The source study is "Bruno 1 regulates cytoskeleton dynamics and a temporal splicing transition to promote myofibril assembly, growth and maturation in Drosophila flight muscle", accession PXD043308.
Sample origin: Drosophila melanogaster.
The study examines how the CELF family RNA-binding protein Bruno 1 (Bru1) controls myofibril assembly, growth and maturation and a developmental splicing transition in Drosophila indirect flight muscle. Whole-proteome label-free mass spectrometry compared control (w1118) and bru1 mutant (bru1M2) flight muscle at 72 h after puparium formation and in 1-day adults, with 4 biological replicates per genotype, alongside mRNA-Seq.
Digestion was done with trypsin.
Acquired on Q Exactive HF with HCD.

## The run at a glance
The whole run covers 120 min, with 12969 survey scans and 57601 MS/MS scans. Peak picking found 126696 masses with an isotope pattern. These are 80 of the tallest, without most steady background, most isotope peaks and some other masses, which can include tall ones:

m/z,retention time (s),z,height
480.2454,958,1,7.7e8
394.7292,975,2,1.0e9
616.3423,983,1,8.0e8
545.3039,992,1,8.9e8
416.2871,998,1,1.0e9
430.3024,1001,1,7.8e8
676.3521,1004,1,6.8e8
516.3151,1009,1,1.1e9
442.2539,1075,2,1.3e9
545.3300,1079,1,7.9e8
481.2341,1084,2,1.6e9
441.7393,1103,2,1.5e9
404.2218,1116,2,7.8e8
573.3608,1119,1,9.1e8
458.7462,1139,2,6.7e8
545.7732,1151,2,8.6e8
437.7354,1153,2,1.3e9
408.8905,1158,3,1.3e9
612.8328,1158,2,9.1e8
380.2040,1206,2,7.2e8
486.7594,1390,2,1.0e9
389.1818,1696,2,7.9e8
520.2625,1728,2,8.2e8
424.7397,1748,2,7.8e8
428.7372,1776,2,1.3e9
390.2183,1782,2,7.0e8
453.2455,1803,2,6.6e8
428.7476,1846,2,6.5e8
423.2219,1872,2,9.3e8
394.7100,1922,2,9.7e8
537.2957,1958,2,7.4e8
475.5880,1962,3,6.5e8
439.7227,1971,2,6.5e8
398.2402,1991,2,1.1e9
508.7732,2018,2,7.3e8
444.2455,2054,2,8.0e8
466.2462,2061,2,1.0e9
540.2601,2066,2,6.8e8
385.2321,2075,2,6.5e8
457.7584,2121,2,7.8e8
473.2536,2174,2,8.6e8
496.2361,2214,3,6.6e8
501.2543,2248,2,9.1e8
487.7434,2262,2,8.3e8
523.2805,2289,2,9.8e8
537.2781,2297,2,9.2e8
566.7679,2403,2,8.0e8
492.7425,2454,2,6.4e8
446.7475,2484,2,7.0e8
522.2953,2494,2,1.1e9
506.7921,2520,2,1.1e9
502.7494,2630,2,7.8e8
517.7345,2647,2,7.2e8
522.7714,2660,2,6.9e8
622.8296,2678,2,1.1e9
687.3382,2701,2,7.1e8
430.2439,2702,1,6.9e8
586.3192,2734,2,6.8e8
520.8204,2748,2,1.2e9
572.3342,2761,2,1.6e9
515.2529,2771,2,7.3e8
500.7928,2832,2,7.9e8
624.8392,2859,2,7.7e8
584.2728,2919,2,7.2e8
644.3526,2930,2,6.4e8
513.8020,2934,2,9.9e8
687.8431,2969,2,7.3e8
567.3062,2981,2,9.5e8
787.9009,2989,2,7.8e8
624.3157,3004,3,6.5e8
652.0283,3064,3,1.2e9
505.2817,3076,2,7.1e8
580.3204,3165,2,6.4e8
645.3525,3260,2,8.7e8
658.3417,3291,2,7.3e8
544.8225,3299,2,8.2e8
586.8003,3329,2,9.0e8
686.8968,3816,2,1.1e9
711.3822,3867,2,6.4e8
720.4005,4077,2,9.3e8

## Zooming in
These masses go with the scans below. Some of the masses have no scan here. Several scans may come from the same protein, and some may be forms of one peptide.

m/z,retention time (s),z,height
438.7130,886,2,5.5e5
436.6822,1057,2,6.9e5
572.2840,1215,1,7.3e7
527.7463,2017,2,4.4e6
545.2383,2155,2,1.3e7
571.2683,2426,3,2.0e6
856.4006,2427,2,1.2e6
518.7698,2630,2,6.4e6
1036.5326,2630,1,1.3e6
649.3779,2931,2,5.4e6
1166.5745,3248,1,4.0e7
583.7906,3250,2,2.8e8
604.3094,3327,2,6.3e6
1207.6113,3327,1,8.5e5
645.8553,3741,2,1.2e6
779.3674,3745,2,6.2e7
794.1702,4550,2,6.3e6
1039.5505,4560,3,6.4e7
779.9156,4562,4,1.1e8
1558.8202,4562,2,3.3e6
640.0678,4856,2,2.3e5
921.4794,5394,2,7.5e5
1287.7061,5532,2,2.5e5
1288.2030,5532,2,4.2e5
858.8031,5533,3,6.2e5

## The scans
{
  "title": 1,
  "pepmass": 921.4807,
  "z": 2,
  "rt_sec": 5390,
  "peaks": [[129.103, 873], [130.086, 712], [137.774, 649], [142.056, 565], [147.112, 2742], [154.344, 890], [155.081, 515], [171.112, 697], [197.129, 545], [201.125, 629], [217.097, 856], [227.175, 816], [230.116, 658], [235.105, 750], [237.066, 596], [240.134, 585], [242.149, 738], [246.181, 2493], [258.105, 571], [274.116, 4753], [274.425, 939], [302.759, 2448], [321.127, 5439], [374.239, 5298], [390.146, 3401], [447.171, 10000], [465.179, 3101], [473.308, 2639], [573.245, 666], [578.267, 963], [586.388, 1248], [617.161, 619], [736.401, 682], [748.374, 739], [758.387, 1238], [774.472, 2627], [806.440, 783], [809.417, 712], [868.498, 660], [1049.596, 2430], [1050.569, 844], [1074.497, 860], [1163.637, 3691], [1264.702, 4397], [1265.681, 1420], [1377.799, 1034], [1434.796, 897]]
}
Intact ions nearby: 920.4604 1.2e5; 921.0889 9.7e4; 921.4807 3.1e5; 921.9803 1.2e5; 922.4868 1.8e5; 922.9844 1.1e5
Interpreted peaks: y1-H2O (129.103) | y1-NH3 (130.086) | y1 (147.112) | int GL (171.112) | int SL (201.125) | y2 (246.181) | b2 (321.127) | y4 (374.239) | b3-H2O (390.146) | b4-H2O (447.171) | b4 (465.179) | y5 (473.308) | b5 (578.267) | y6 (586.388) | y8 (774.472) | y10 (1049.596) | y11 (1163.637) | y12 (1264.702) | y14 (1434.796)
Sequence: [Acetyl]-MFSGLTNQFTSLVGAVK
Confidence: secure
From: Synapse-associated protein of 47 kDa (Sap47, Q960T2)

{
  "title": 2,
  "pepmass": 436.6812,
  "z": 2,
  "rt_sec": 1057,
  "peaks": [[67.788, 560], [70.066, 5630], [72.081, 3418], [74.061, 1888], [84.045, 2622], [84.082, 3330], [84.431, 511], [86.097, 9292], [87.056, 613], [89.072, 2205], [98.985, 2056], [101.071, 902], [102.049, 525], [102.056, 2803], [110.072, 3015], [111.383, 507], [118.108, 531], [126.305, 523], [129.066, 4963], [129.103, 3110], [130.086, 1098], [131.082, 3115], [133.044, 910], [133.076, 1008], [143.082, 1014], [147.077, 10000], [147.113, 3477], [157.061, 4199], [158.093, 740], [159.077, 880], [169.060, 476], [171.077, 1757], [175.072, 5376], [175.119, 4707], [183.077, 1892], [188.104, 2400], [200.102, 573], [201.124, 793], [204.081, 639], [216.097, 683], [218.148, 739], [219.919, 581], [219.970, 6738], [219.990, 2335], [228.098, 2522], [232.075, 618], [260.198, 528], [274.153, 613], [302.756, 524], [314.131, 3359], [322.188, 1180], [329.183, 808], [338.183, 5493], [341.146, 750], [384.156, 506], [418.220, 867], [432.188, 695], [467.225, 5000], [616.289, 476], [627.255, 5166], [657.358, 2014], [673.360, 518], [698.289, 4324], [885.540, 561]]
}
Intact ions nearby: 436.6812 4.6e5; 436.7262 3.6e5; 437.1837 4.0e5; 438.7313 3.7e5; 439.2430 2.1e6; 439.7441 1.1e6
Interpreted peaks: Imm-E-H2O (84.045) | Imm-E (102.056) | Imm-C(cam) (133.044) | a2 (147.077) | b2-H2O (157.061) | y1-NH3 (158.093) | b2 (175.072) | y1 (175.119) | b3-H2O (228.098) | y4(2+) (314.131) | y2 (338.183) | y6-H2O(2+) (384.156) | y3 (467.225) | y4 (627.255) | y5 (698.289)
Sequence: SSAC[Carbamidomethyl]EYR
Confidence: secure
From: Mitochondrial potassium channel ATP-binding subunit (Dmel\CG1824, Q9VYL5)

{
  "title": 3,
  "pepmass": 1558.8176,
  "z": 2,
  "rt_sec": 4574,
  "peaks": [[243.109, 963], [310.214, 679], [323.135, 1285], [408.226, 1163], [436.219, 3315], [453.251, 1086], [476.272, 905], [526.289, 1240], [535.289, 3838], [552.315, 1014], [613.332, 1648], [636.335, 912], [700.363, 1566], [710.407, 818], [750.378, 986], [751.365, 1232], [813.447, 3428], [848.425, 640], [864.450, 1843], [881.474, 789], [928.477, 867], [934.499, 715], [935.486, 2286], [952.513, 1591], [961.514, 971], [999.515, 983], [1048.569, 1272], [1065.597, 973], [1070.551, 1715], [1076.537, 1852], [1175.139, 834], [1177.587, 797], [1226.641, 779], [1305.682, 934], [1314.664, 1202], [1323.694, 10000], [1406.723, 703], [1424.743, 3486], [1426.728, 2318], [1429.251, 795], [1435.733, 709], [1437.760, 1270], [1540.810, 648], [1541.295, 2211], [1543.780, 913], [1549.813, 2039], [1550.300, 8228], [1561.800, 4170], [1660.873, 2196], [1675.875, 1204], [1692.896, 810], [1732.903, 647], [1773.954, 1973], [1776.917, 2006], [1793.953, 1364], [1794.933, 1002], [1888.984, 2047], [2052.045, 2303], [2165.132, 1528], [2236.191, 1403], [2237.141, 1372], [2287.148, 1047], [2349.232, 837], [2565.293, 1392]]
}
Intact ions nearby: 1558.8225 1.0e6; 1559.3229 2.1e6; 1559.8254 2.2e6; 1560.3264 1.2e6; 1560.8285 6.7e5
Interpreted peaks: b2 (243.109) | int PLV (310.214) | b3-NH3 (323.135) | b4-NH3 (436.219) | b4 (453.251) | y4 (476.272) | int PLVTD (526.289) | b5-NH3 (535.289) | b5 (552.315) | y5 (613.332) | b6-NH3 (636.335) | y6 (700.363) | b7-H2O (750.378) | b7-NH3 (751.365) | y7 (813.447) | b8-NH3 (864.450) | b8 (881.474) | y8 (928.477) | b9-H2O (934.499) | b9-NH3 (935.486) | b9 (952.513) | y9 (999.515) | b10-NH3 (1048.569) | b10 (1065.597) | y10 (1070.551) | y22(2+) (1175.139) | y12 (1226.641) | y13-H2O (1305.682) | y13 (1323.694) | y14-H2O (1406.723) | y14 (1424.743) | b27-NH3(2+) (1426.728) | y27-NH3(2+) (1429.251) | y27(2+) (1437.760) | y15-H2O (1543.780) | precursor-H2O(2+) (1549.813) | precursor-NH3(2+) (1550.300) | y15 (1561.800) | y16 (1660.873) | b15-NH3 (1675.875) | b15 (1692.896) | y17 (1773.954) | b16-NH3 (1776.917) | b16 (1793.953) | y18 (1888.984) | y19 (2052.045) | y20 (2165.132) | b22-NH3 (2287.148) | y22 (2349.232)
Sequence: QNPLVTDLALYDIVHTPGVAADLSHIDTK
Confidence: secure
From: Malate dehydrogenase, mitochondrial (Mdh2, Q9VEB1)

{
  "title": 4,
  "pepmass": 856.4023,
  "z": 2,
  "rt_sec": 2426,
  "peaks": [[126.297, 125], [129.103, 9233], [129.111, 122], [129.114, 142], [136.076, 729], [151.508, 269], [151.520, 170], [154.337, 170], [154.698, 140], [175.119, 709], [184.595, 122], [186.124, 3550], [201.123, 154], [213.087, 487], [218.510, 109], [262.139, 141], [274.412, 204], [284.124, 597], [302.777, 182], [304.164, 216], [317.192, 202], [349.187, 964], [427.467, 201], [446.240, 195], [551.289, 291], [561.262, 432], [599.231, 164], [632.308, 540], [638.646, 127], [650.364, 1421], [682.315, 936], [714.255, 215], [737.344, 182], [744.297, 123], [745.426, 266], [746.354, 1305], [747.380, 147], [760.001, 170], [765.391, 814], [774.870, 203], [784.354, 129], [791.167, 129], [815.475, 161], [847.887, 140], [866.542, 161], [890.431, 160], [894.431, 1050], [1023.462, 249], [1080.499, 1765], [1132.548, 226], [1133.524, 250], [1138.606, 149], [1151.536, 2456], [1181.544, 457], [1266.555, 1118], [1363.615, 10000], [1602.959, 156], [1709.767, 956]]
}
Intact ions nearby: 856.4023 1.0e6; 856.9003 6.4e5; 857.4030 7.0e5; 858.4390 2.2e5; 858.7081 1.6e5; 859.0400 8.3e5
Interpreted peaks: Imm-R (129.114) | Imm-Y (136.076) | y1 (175.119) | int GK (186.124) | int PD (213.087) | int PDA (284.124) | y3 (317.192) | b3 (349.187) | b4 (446.240) | y5 (551.289) | b5 (561.262) | int PDAGEE (599.231) | b6 (632.308) | y6 (650.364) | y13(2+) (682.315) | y14-H2O(2+) (737.344) | y14(2+) (746.354) | y7-H2O (747.380) | y7 (765.391) | y15(2+) (774.870) | precursor-NH3(2+) (847.887) | y8 (894.431) | y9 (1023.462) | y10 (1080.499) | y11-H2O (1133.524) | y11 (1151.536) | y12 (1266.555) | y13 (1363.615)
Sequence: YGKPDAGEEDVYAAAR
Confidence: secure
From: Mitochondrial potassium channel ATP-binding subunit (Dmel\CG1824, Q9VYL5)

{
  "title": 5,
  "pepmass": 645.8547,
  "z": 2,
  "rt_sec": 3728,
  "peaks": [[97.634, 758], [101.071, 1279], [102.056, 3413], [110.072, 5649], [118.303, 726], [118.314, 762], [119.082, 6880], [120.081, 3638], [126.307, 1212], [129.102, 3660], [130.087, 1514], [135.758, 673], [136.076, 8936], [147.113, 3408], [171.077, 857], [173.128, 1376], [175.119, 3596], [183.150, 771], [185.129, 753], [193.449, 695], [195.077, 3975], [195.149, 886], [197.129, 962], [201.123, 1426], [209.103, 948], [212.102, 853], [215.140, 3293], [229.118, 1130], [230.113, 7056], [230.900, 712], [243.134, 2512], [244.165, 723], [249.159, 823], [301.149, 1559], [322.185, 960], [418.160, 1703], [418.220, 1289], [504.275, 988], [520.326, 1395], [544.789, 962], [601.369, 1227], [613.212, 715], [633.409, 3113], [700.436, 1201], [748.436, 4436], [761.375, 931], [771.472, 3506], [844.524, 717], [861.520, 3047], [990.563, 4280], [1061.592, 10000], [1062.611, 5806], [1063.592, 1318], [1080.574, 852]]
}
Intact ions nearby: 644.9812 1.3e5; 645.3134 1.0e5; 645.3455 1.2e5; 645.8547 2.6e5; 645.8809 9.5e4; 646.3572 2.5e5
Interpreted peaks: Imm-Q (101.071) | Imm-E (102.056) | Imm-F (120.081) | y1 (175.119) | b2-H2O (212.102) | b2 (230.113) | b3 (301.149) | y2 (322.185) | y4 (520.326) | y5 (633.409) | y6 (748.436) | y7 (861.520) | y8 (990.563) | y9 (1061.592)
Sequence: TQAELDIVVFR
Confidence: secure
From: TA01180p (Dmel\CG14645, Q9VN06)

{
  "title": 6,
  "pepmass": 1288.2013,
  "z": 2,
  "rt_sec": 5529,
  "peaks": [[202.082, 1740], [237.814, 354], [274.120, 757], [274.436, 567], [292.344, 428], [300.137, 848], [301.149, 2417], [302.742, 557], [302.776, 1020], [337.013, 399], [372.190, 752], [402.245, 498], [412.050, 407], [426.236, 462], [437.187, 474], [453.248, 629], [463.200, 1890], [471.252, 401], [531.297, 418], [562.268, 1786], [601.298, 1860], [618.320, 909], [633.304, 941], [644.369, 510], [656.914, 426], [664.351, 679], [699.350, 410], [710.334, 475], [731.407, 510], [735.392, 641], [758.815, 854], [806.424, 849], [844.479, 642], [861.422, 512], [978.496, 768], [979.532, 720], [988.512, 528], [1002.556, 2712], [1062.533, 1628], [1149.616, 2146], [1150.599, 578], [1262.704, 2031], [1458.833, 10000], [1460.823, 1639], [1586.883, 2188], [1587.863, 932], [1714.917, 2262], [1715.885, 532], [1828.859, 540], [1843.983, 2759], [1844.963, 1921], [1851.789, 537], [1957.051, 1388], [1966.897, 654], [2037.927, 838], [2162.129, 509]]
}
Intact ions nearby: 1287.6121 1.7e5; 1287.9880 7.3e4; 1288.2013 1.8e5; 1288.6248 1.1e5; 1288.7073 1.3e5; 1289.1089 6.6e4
Interpreted peaks: b2 (202.082) | b3 (301.149) | y3 (402.245) | b5-H2O (453.248) | b5 (471.252) | y4 (531.297) | b6-NH3 (601.298) | b6 (618.320) | y5 (644.369) | b7 (731.407) | y7 (844.479) | b9 (988.512) | y9 (1002.556) | y10 (1149.616) | y11 (1262.704) | y13 (1458.833) | y14 (1586.883) | y15 (1714.917) | y16 (1843.983) | y17 (1957.051)
Sequence: SNVLGFIEQQPVLFGTSILENIR at M+1
Confidence: secure
From: Mitochondrial potassium channel ATP-binding subunit (Dmel\CG1824, Q9VYL5)

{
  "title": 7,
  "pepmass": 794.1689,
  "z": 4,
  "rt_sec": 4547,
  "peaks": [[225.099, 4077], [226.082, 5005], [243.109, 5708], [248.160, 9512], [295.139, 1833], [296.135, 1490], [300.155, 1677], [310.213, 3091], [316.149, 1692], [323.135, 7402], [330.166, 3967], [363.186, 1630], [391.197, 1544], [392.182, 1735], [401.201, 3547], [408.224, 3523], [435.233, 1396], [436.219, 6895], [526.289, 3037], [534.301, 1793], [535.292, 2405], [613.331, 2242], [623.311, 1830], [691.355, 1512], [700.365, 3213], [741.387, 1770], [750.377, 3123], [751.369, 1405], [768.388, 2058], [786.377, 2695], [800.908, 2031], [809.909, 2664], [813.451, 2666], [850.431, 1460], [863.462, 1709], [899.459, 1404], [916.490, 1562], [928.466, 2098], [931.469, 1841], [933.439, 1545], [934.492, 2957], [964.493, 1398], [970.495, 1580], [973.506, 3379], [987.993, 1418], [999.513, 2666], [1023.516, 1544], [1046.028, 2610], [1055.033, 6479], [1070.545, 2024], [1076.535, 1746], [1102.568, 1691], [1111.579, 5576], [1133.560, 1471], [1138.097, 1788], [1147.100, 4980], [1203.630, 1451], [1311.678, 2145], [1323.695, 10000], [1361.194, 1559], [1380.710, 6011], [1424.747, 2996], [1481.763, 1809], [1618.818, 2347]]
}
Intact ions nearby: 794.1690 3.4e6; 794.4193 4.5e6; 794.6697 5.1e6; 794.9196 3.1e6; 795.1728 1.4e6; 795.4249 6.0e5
Interpreted peaks: b2-H2O (225.099) | b2-NH3 (226.082) | b2 (243.109) | y2 (248.160) | int H[Carbamidomethyl]T (296.135) | int DLA (300.155) | int PLV (310.213) | int VTD (316.149) | b3-NH3 (323.135) | int TDL (330.166) | y3 (363.186) | int LYD (392.182) | int TDLA (401.201) | b4-H2O (435.233) | b4-NH3 (436.219) | int PLVTD (526.289) | b5-H2O (534.301) | b5-NH3 (535.292) | y5 (613.331) | y6 (700.365) | y20(3+) (741.387) | b7-H2O (750.377) | b7-NH3 (751.369) | b7 (768.388) | y15-H2O(2+) (800.908) | y15(2+) (809.909) | y7 (813.451) | y16-H2O(2+) (850.431) | b8-H2O (863.462) | y8 (928.466) | b9-H2O (934.492) | y18-H2O(2+) (964.493) | y18(2+) (973.506) | y9 (999.513) | y19-H2O(2+) (1046.028) | y19(2+) (1055.033) | y10 (1070.545) | y20-H2O(2+) (1102.568) | y20(2+) (1111.579) | y21-H2O(2+) (1138.097) | y21(2+) (1147.100) | y22(2+) (1203.630) | y24(2+) (1311.678) | y13 (1323.695) | y25(2+) (1361.194) | y14 (1424.747) | y15 (1618.818)
Sequence: QNPLVTDLALYDIVH[Carbamidomethyl]TPGVAADLSHIDTK
Confidence: uncertain
From: Malate dehydrogenase, mitochondrial (Mdh2, Q9VEB1), if the peptide is right

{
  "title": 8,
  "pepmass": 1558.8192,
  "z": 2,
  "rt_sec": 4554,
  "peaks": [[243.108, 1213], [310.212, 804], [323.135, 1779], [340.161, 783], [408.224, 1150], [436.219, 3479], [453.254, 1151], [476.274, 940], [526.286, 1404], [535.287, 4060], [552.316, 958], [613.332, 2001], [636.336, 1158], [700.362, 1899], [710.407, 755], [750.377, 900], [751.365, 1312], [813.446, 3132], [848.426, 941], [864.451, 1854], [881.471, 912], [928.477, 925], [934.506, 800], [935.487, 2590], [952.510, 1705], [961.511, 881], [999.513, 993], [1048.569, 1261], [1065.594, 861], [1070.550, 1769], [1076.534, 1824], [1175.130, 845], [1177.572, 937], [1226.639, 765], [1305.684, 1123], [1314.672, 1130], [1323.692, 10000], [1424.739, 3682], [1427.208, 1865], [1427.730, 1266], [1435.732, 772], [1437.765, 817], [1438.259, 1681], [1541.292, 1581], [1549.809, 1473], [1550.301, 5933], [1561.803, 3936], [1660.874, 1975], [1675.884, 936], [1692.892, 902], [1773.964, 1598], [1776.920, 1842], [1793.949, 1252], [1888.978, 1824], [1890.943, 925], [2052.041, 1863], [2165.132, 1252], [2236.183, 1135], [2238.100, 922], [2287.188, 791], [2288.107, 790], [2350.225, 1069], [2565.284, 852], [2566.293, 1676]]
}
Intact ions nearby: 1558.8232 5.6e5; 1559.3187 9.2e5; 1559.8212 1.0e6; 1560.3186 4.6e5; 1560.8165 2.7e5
Same precursor as scan 3 and at about the same time. Recurring here: that scan's y15, y16, y17, y18, y19, y20, y22(2+) and y27(2+).
Interpreted peaks: b2 (243.108) | int PLV (310.212) | b3-NH3 (323.135) | b3 (340.161) | b4-NH3 (436.219) | y4 (476.274) | int PLVTD (526.286) | b5-NH3 (535.287) | b5 (552.316) | y5 (613.332) | b6-NH3 (636.336) | y6 (700.362) | b7-H2O (750.377) | b7-NH3 (751.365) | y7 (813.446) | b8-NH3 (864.451) | b8 (881.471) | y8 (928.477) | b9-H2O (934.506) | b9-NH3 (935.487) | b9 (952.510) | y9 (999.513) | b10-NH3 (1048.569) | b10 (1065.594) | y10 (1070.550) | y22(2+) (1175.130) | y12 (1226.639) | y13-H2O (1305.684) | y13 (1323.692) | y14 (1424.739) | y27(2+) (1437.765) | y27(2+) isotope (1438.259) | precursor-H2O(2+) (1549.809) | precursor-NH3(2+) (1550.301) | y15 (1561.803) | y16 (1660.874) | b15-NH3 (1675.884) | b15 (1692.892) | y17 (1773.964) | b16-NH3 (1776.920) | b16 (1793.949) | y18 (1888.978) | y19 (2052.041) | y20 (2165.132) | y21 (2236.183) | b22-NH3 (2287.188)
Sequence: QNPLVTDLALYDIVHTPGVAADLSHIDTK
Confidence: secure
From: Malate dehydrogenase, mitochondrial (Mdh2, Q9VEB1)

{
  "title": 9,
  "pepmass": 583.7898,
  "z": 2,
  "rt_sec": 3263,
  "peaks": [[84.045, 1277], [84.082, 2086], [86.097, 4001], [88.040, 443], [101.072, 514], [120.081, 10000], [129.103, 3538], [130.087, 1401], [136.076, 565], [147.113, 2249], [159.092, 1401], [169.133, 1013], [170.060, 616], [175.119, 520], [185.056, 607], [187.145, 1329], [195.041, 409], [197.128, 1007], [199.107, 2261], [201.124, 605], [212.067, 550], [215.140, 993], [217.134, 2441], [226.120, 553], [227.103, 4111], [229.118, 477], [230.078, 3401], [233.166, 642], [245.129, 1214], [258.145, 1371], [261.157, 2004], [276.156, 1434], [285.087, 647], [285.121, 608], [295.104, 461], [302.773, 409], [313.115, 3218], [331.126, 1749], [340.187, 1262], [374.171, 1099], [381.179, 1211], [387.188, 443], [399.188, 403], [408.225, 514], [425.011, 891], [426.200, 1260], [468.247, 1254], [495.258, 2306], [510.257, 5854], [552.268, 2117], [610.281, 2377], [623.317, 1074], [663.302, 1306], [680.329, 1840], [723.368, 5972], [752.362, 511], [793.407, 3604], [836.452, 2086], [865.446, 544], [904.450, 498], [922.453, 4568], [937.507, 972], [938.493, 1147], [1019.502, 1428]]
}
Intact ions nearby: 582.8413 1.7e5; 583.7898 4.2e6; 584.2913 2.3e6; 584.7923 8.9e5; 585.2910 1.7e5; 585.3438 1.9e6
Interpreted peaks: Imm-K-NH3 (84.082) | Imm-L/I (86.097) | a1 (88.040) | Imm-F (120.081) | y1-H2O (129.103) | y1-NH3 (130.087) | y1 (147.113) | int TI-CO (187.145) | int TI-H2O (197.128) | int LD-CO (201.124) | b2-H2O (212.067) | int TI (215.140) | int LD (229.118) | b2 (230.078) | y2 (261.157) | b3-H2O (313.115) | b3 (331.126) | y3 (408.225) | b4-H2O (426.200) | y4 (495.258) | y5 (610.281) | y6 (723.368) | y7 (836.452) | y8 (937.507)
Sequence: DNTILDSFNK
Confidence: secure
From: Synapse-associated protein of 47 kDa (Sap47, Q960T2)
Probably mixed in: FPEIQFEEK (2+, m/z 583.79): b2 (245.129) | y2 (276.156) | b3 (374.171) | y4 (552.268) | y5 (680.329) | y6 (793.407) | y7 (922.453) | y8 (1019.502)

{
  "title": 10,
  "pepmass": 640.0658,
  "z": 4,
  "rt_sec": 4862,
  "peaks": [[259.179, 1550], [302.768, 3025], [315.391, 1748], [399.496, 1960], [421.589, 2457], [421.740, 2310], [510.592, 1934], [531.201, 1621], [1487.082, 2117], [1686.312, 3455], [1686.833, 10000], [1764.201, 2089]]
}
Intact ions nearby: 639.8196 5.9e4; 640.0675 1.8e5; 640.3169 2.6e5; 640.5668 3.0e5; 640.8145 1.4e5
Interpreted peaks: none made
Sequence: unknown

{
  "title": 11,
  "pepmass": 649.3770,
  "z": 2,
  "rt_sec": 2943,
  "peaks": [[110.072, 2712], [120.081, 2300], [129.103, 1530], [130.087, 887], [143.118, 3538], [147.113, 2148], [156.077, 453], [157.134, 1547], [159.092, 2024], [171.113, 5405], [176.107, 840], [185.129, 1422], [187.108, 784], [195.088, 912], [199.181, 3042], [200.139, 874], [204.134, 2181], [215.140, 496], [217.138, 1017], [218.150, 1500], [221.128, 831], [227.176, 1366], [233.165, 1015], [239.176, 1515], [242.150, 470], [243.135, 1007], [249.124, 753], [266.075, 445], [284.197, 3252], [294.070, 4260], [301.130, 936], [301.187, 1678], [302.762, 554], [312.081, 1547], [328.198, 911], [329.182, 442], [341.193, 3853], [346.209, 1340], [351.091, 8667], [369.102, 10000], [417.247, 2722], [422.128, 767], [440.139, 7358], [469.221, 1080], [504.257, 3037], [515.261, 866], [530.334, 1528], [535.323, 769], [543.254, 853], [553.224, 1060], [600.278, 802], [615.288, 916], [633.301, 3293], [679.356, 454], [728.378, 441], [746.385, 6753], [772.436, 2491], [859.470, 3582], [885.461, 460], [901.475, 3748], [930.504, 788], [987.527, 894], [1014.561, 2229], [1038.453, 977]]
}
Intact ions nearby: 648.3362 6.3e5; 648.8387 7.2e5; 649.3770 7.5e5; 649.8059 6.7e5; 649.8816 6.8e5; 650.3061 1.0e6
Interpreted peaks: y1-H2O (129.103) | y1-NH3 (130.087) | a2 (143.118) | y1 (147.113) | b2 (171.113) | y2-H2O (200.139) | y2 (218.150) | b3 (284.197) | y3-H2O (328.198) | y3-NH3 (329.182) | y3 (346.209) | y4 (417.247) | y5 (530.334) | y7 (772.436) | y8 (901.475) | y9 (1014.561)
Sequence: VALLENQLAQAK
Confidence: secure
From: MIP08601p (Tm1-RA, C1C3D3)

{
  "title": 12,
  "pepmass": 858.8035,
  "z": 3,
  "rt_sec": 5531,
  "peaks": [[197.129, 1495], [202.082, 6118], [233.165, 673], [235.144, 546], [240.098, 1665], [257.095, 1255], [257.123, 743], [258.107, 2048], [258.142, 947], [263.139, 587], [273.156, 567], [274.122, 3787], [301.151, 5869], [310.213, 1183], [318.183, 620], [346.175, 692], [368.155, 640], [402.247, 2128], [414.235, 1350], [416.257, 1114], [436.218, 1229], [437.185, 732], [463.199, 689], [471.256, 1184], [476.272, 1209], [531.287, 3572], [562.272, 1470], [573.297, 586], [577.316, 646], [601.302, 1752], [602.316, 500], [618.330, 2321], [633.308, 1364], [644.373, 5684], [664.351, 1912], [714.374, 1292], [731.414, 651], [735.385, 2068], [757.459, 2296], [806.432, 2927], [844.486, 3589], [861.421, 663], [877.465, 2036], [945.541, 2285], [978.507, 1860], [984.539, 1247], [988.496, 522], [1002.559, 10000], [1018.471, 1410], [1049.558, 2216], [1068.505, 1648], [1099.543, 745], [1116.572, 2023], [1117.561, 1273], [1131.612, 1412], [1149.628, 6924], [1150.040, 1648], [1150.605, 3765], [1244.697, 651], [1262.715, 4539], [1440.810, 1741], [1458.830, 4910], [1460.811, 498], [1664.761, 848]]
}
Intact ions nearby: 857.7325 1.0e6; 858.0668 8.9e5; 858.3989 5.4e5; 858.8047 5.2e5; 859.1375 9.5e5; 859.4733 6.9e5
Interpreted peaks: int PV (197.129) | b2 (202.082) | int EQ-H2O (240.098) | int QQ (257.123) | int EQ (258.107) | a3 (273.156) | b3 (301.151) | int PVL (310.213) | int LGF (318.183) | y3 (402.247) | b4 (414.235) | b5 (471.256) | y4 (531.287) | b6-NH3 (601.302) | b6 (618.330) | y5 (644.373) | b7-NH3 (714.374) | b7 (731.414) | y6 (757.459) | y7 (844.486) | y8 (945.541) | y9-H2O (984.539) | y9 (1002.559) | b10-NH3 (1099.543) | b10 (1116.572) | y10-H2O (1131.612) | y10 (1149.628) | y11-H2O (1244.697) | y11 (1262.715) | y13-H2O (1440.810) | y13 (1458.830)
Sequence: SNVLGFIEQQPVLFGTSILENIR
Confidence: secure
From: Mitochondrial potassium channel ATP-binding subunit (Dmel\CG1824, Q9VYL5)

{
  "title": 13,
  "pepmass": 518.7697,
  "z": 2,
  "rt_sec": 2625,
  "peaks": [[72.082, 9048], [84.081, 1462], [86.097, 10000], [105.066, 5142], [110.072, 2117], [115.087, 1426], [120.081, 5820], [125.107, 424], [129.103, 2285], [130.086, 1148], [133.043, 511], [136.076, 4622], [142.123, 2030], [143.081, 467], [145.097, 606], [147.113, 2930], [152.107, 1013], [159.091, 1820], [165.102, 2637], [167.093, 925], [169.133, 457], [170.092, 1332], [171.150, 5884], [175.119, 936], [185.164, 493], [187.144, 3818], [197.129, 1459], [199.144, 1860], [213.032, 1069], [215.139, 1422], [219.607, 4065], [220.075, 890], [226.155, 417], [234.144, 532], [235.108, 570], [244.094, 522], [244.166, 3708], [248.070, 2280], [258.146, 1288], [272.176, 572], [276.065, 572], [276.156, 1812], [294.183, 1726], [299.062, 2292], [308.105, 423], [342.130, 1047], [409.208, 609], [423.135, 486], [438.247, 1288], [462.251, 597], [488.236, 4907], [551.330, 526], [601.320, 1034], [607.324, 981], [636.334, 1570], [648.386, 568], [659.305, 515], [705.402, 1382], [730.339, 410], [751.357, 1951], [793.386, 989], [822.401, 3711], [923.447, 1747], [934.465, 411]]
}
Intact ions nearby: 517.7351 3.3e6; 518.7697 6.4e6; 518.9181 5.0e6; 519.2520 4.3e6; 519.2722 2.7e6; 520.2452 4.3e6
Interpreted peaks: Imm-V (72.082) | Imm-K-NH3 (84.081) | Imm-L/I (86.097) | Imm-F (120.081) | y1-H2O (129.103) | y1-NH3 (130.086) | y1 (147.113) | a2 (187.144) | b2-H2O (197.129) | b2 (215.139) | y2 (294.183) | y3 (409.208) | y5 (636.334) | y6 (751.357) | y7 (822.401) | y8 (923.447)
Sequence: LTADVQDFK
Confidence: secure
From: Mitochondrial potassium channel ATP-binding subunit (Dmel\CG1824, Q9VYL5)
Probably mixed in: VVFC[Carbamidomethyl]DGGDGPLGHPK (3+, m/z 518.92): b2 (199.144) | y2 (244.166) | y4 (438.247) | y5 (551.330) | y6 (648.386) | y7 (705.402)

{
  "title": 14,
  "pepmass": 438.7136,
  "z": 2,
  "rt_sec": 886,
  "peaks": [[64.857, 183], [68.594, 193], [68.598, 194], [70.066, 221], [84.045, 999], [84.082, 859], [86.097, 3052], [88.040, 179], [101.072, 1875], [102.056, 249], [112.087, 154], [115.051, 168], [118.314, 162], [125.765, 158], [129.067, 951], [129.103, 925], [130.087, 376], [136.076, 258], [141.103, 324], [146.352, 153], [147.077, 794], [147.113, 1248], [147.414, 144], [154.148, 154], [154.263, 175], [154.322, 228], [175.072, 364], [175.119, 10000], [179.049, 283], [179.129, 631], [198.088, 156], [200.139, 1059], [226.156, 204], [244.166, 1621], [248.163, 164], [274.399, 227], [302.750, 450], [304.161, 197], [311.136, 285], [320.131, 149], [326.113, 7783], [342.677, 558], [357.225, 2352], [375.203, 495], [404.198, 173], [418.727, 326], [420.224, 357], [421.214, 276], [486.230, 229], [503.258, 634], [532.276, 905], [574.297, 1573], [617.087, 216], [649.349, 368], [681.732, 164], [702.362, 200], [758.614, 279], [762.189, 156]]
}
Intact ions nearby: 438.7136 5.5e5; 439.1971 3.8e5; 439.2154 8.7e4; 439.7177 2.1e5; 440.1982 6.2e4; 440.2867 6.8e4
Interpreted peaks: Imm-E-H2O (84.045) | Imm-Q (101.072) | Imm-E (102.056) | Imm-R-NH3 (112.087) | a2 (147.077) | b2 (175.072) | y1 (175.119) | y2 (304.161) | y6-H2O(2+) (342.677) | y3 (375.203) | y4-NH3 (486.230) | y4 (503.258) | y5 (574.297) | y6 (702.362)
Sequence: SSQAQAER
Confidence: secure
From: Mitochondrial potassium channel ATP-binding subunit (Dmel\CG1824, Q9VYL5)

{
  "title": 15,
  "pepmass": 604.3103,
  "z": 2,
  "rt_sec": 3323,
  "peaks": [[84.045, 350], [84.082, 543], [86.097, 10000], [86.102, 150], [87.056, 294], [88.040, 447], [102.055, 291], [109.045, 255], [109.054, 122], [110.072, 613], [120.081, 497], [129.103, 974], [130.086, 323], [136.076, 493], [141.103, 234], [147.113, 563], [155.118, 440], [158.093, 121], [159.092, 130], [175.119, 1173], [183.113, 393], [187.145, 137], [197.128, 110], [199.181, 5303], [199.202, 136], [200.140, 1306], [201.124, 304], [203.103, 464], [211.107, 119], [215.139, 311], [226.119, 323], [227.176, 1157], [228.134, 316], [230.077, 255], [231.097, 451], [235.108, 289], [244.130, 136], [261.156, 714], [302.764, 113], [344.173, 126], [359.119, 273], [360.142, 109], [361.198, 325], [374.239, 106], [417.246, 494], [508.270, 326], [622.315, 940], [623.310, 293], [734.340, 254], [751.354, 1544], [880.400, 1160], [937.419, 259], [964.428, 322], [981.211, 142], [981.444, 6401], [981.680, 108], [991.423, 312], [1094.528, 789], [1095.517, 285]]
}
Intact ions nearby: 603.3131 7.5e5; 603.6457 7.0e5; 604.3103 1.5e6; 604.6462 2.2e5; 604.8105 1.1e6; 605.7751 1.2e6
Interpreted peaks: Imm-E-H2O (84.045) | Imm-L/I (86.097) | Imm-N (87.056) | Imm-E (102.055) | Imm-F (120.081) | y1-NH3 (158.093) | Imm-W (159.092) | y1 (175.119) | int IT-CO (187.145) | int IT-H2O (197.128) | a2 (199.181) | int TE-CO (203.103) | int IT (215.139) | b2 (227.176) | int TE (231.097) | y2-NH3 (344.173) | int TEE (360.142) | y2 (361.198) | y3 (508.270) | y4 (622.315) | y5 (751.354) | y6 (880.400) | y7-NH3 (964.428) | y7 (981.444) | y8 (1094.528)
Sequence: IITEENFWR
Confidence: secure
From: Synapse-associated protein of 47 kDa (Sap47, Q960T2)

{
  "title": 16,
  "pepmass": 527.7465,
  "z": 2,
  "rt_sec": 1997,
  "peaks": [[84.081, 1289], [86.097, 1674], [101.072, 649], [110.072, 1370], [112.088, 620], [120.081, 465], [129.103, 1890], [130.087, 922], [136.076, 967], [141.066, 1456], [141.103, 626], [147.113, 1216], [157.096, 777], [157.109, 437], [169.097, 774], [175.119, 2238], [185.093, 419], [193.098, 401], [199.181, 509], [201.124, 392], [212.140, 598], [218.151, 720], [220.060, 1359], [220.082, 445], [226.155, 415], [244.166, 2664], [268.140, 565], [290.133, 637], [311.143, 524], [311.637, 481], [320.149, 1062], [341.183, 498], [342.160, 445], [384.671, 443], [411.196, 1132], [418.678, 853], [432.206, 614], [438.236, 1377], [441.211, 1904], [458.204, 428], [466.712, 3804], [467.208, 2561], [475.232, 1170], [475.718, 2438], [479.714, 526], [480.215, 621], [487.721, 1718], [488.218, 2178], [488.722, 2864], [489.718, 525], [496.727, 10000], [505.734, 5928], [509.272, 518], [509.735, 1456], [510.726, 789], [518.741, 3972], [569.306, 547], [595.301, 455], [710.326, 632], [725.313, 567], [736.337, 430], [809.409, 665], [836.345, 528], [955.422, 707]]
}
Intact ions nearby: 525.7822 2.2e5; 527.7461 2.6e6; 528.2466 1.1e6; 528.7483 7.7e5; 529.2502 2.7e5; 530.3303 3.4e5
Interpreted peaks: none made
Sequence: unknown

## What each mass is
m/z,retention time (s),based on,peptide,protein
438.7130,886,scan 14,SSQAQAER,Mitochondrial potassium channel ATP-binding subunit (Q9VYL5)
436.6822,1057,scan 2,SSAC[Carbamidomethyl]EYR,Mitochondrial potassium channel ATP-binding subunit (Q9VYL5)
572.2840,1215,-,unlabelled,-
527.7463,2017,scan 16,unlabelled,-
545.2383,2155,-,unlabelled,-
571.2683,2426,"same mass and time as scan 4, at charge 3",YGKPDAGEEDVYAAAR,Mitochondrial potassium channel ATP-binding subunit (Q9VYL5)
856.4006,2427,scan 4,YGKPDAGEEDVYAAAR,Mitochondrial potassium channel ATP-binding subunit (Q9VYL5)
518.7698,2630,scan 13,LTADVQDFK,Mitochondrial potassium channel ATP-binding subunit (Q9VYL5)
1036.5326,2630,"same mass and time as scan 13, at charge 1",LTADVQDFK,Mitochondrial potassium channel ATP-binding subunit (Q9VYL5)
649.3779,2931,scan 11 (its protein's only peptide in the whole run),VALLENQLAQAK,Tm1-RA (rests on one peptide)
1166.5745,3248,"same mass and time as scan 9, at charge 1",DNTILDSFNK,Sap47
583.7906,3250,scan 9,DNTILDSFNK,Sap47
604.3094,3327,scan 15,IITEENFWR,Sap47
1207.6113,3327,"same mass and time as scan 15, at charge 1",IITEENFWR,Sap47
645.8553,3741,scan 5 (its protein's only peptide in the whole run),TQAELDIVVFR,TA01180p (Q9VN06) (rests on one peptide)
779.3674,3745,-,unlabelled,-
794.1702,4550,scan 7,QNPLVTDLALYDIVH[Carbamidomethyl]TPGVAADLSHIDTK (only a guess),"Mdh2, if the peptide is right"
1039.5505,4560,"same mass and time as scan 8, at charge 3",QNPLVTDLALYDIVHTPGVAADLSHIDTK,Mdh2
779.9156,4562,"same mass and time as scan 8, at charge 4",QNPLVTDLALYDIVHTPGVAADLSHIDTK,Mdh2
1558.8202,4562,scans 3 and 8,QNPLVTDLALYDIVHTPGVAADLSHIDTK,Mdh2
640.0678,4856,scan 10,unlabelled,-
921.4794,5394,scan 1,[Acetyl]-MFSGLTNQFTSLVGAVK,Sap47
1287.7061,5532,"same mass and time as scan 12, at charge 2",SNVLGFIEQQPVLFGTSILENIR,Mitochondrial potassium channel ATP-binding subunit (Q9VYL5)
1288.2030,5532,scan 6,SNVLGFIEQQPVLFGTSILENIR at M+1,Mitochondrial potassium channel ATP-binding subunit (Q9VYL5)
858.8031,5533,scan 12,SNVLGFIEQQPVLFGTSILENIR,Mitochondrial potassium channel ATP-binding subunit (Q9VYL5)

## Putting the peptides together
- Scans 1, 9 and 15: 3 peptides of Synapse-associated protein of 47 kDa (Sap47, Q960T2). These scans cover residues 1-17, 236-245 and 329-337 of its 551 residues.
- Scans 2, 4, 6, 12, 13 and 14: 5 peptides of Mitochondrial potassium channel ATP-binding subunit (Dmel\CG1824, Q9VYL5). These scans cover residues 245-253, 312-319, 336-342 and 538-576 of its 761 residues.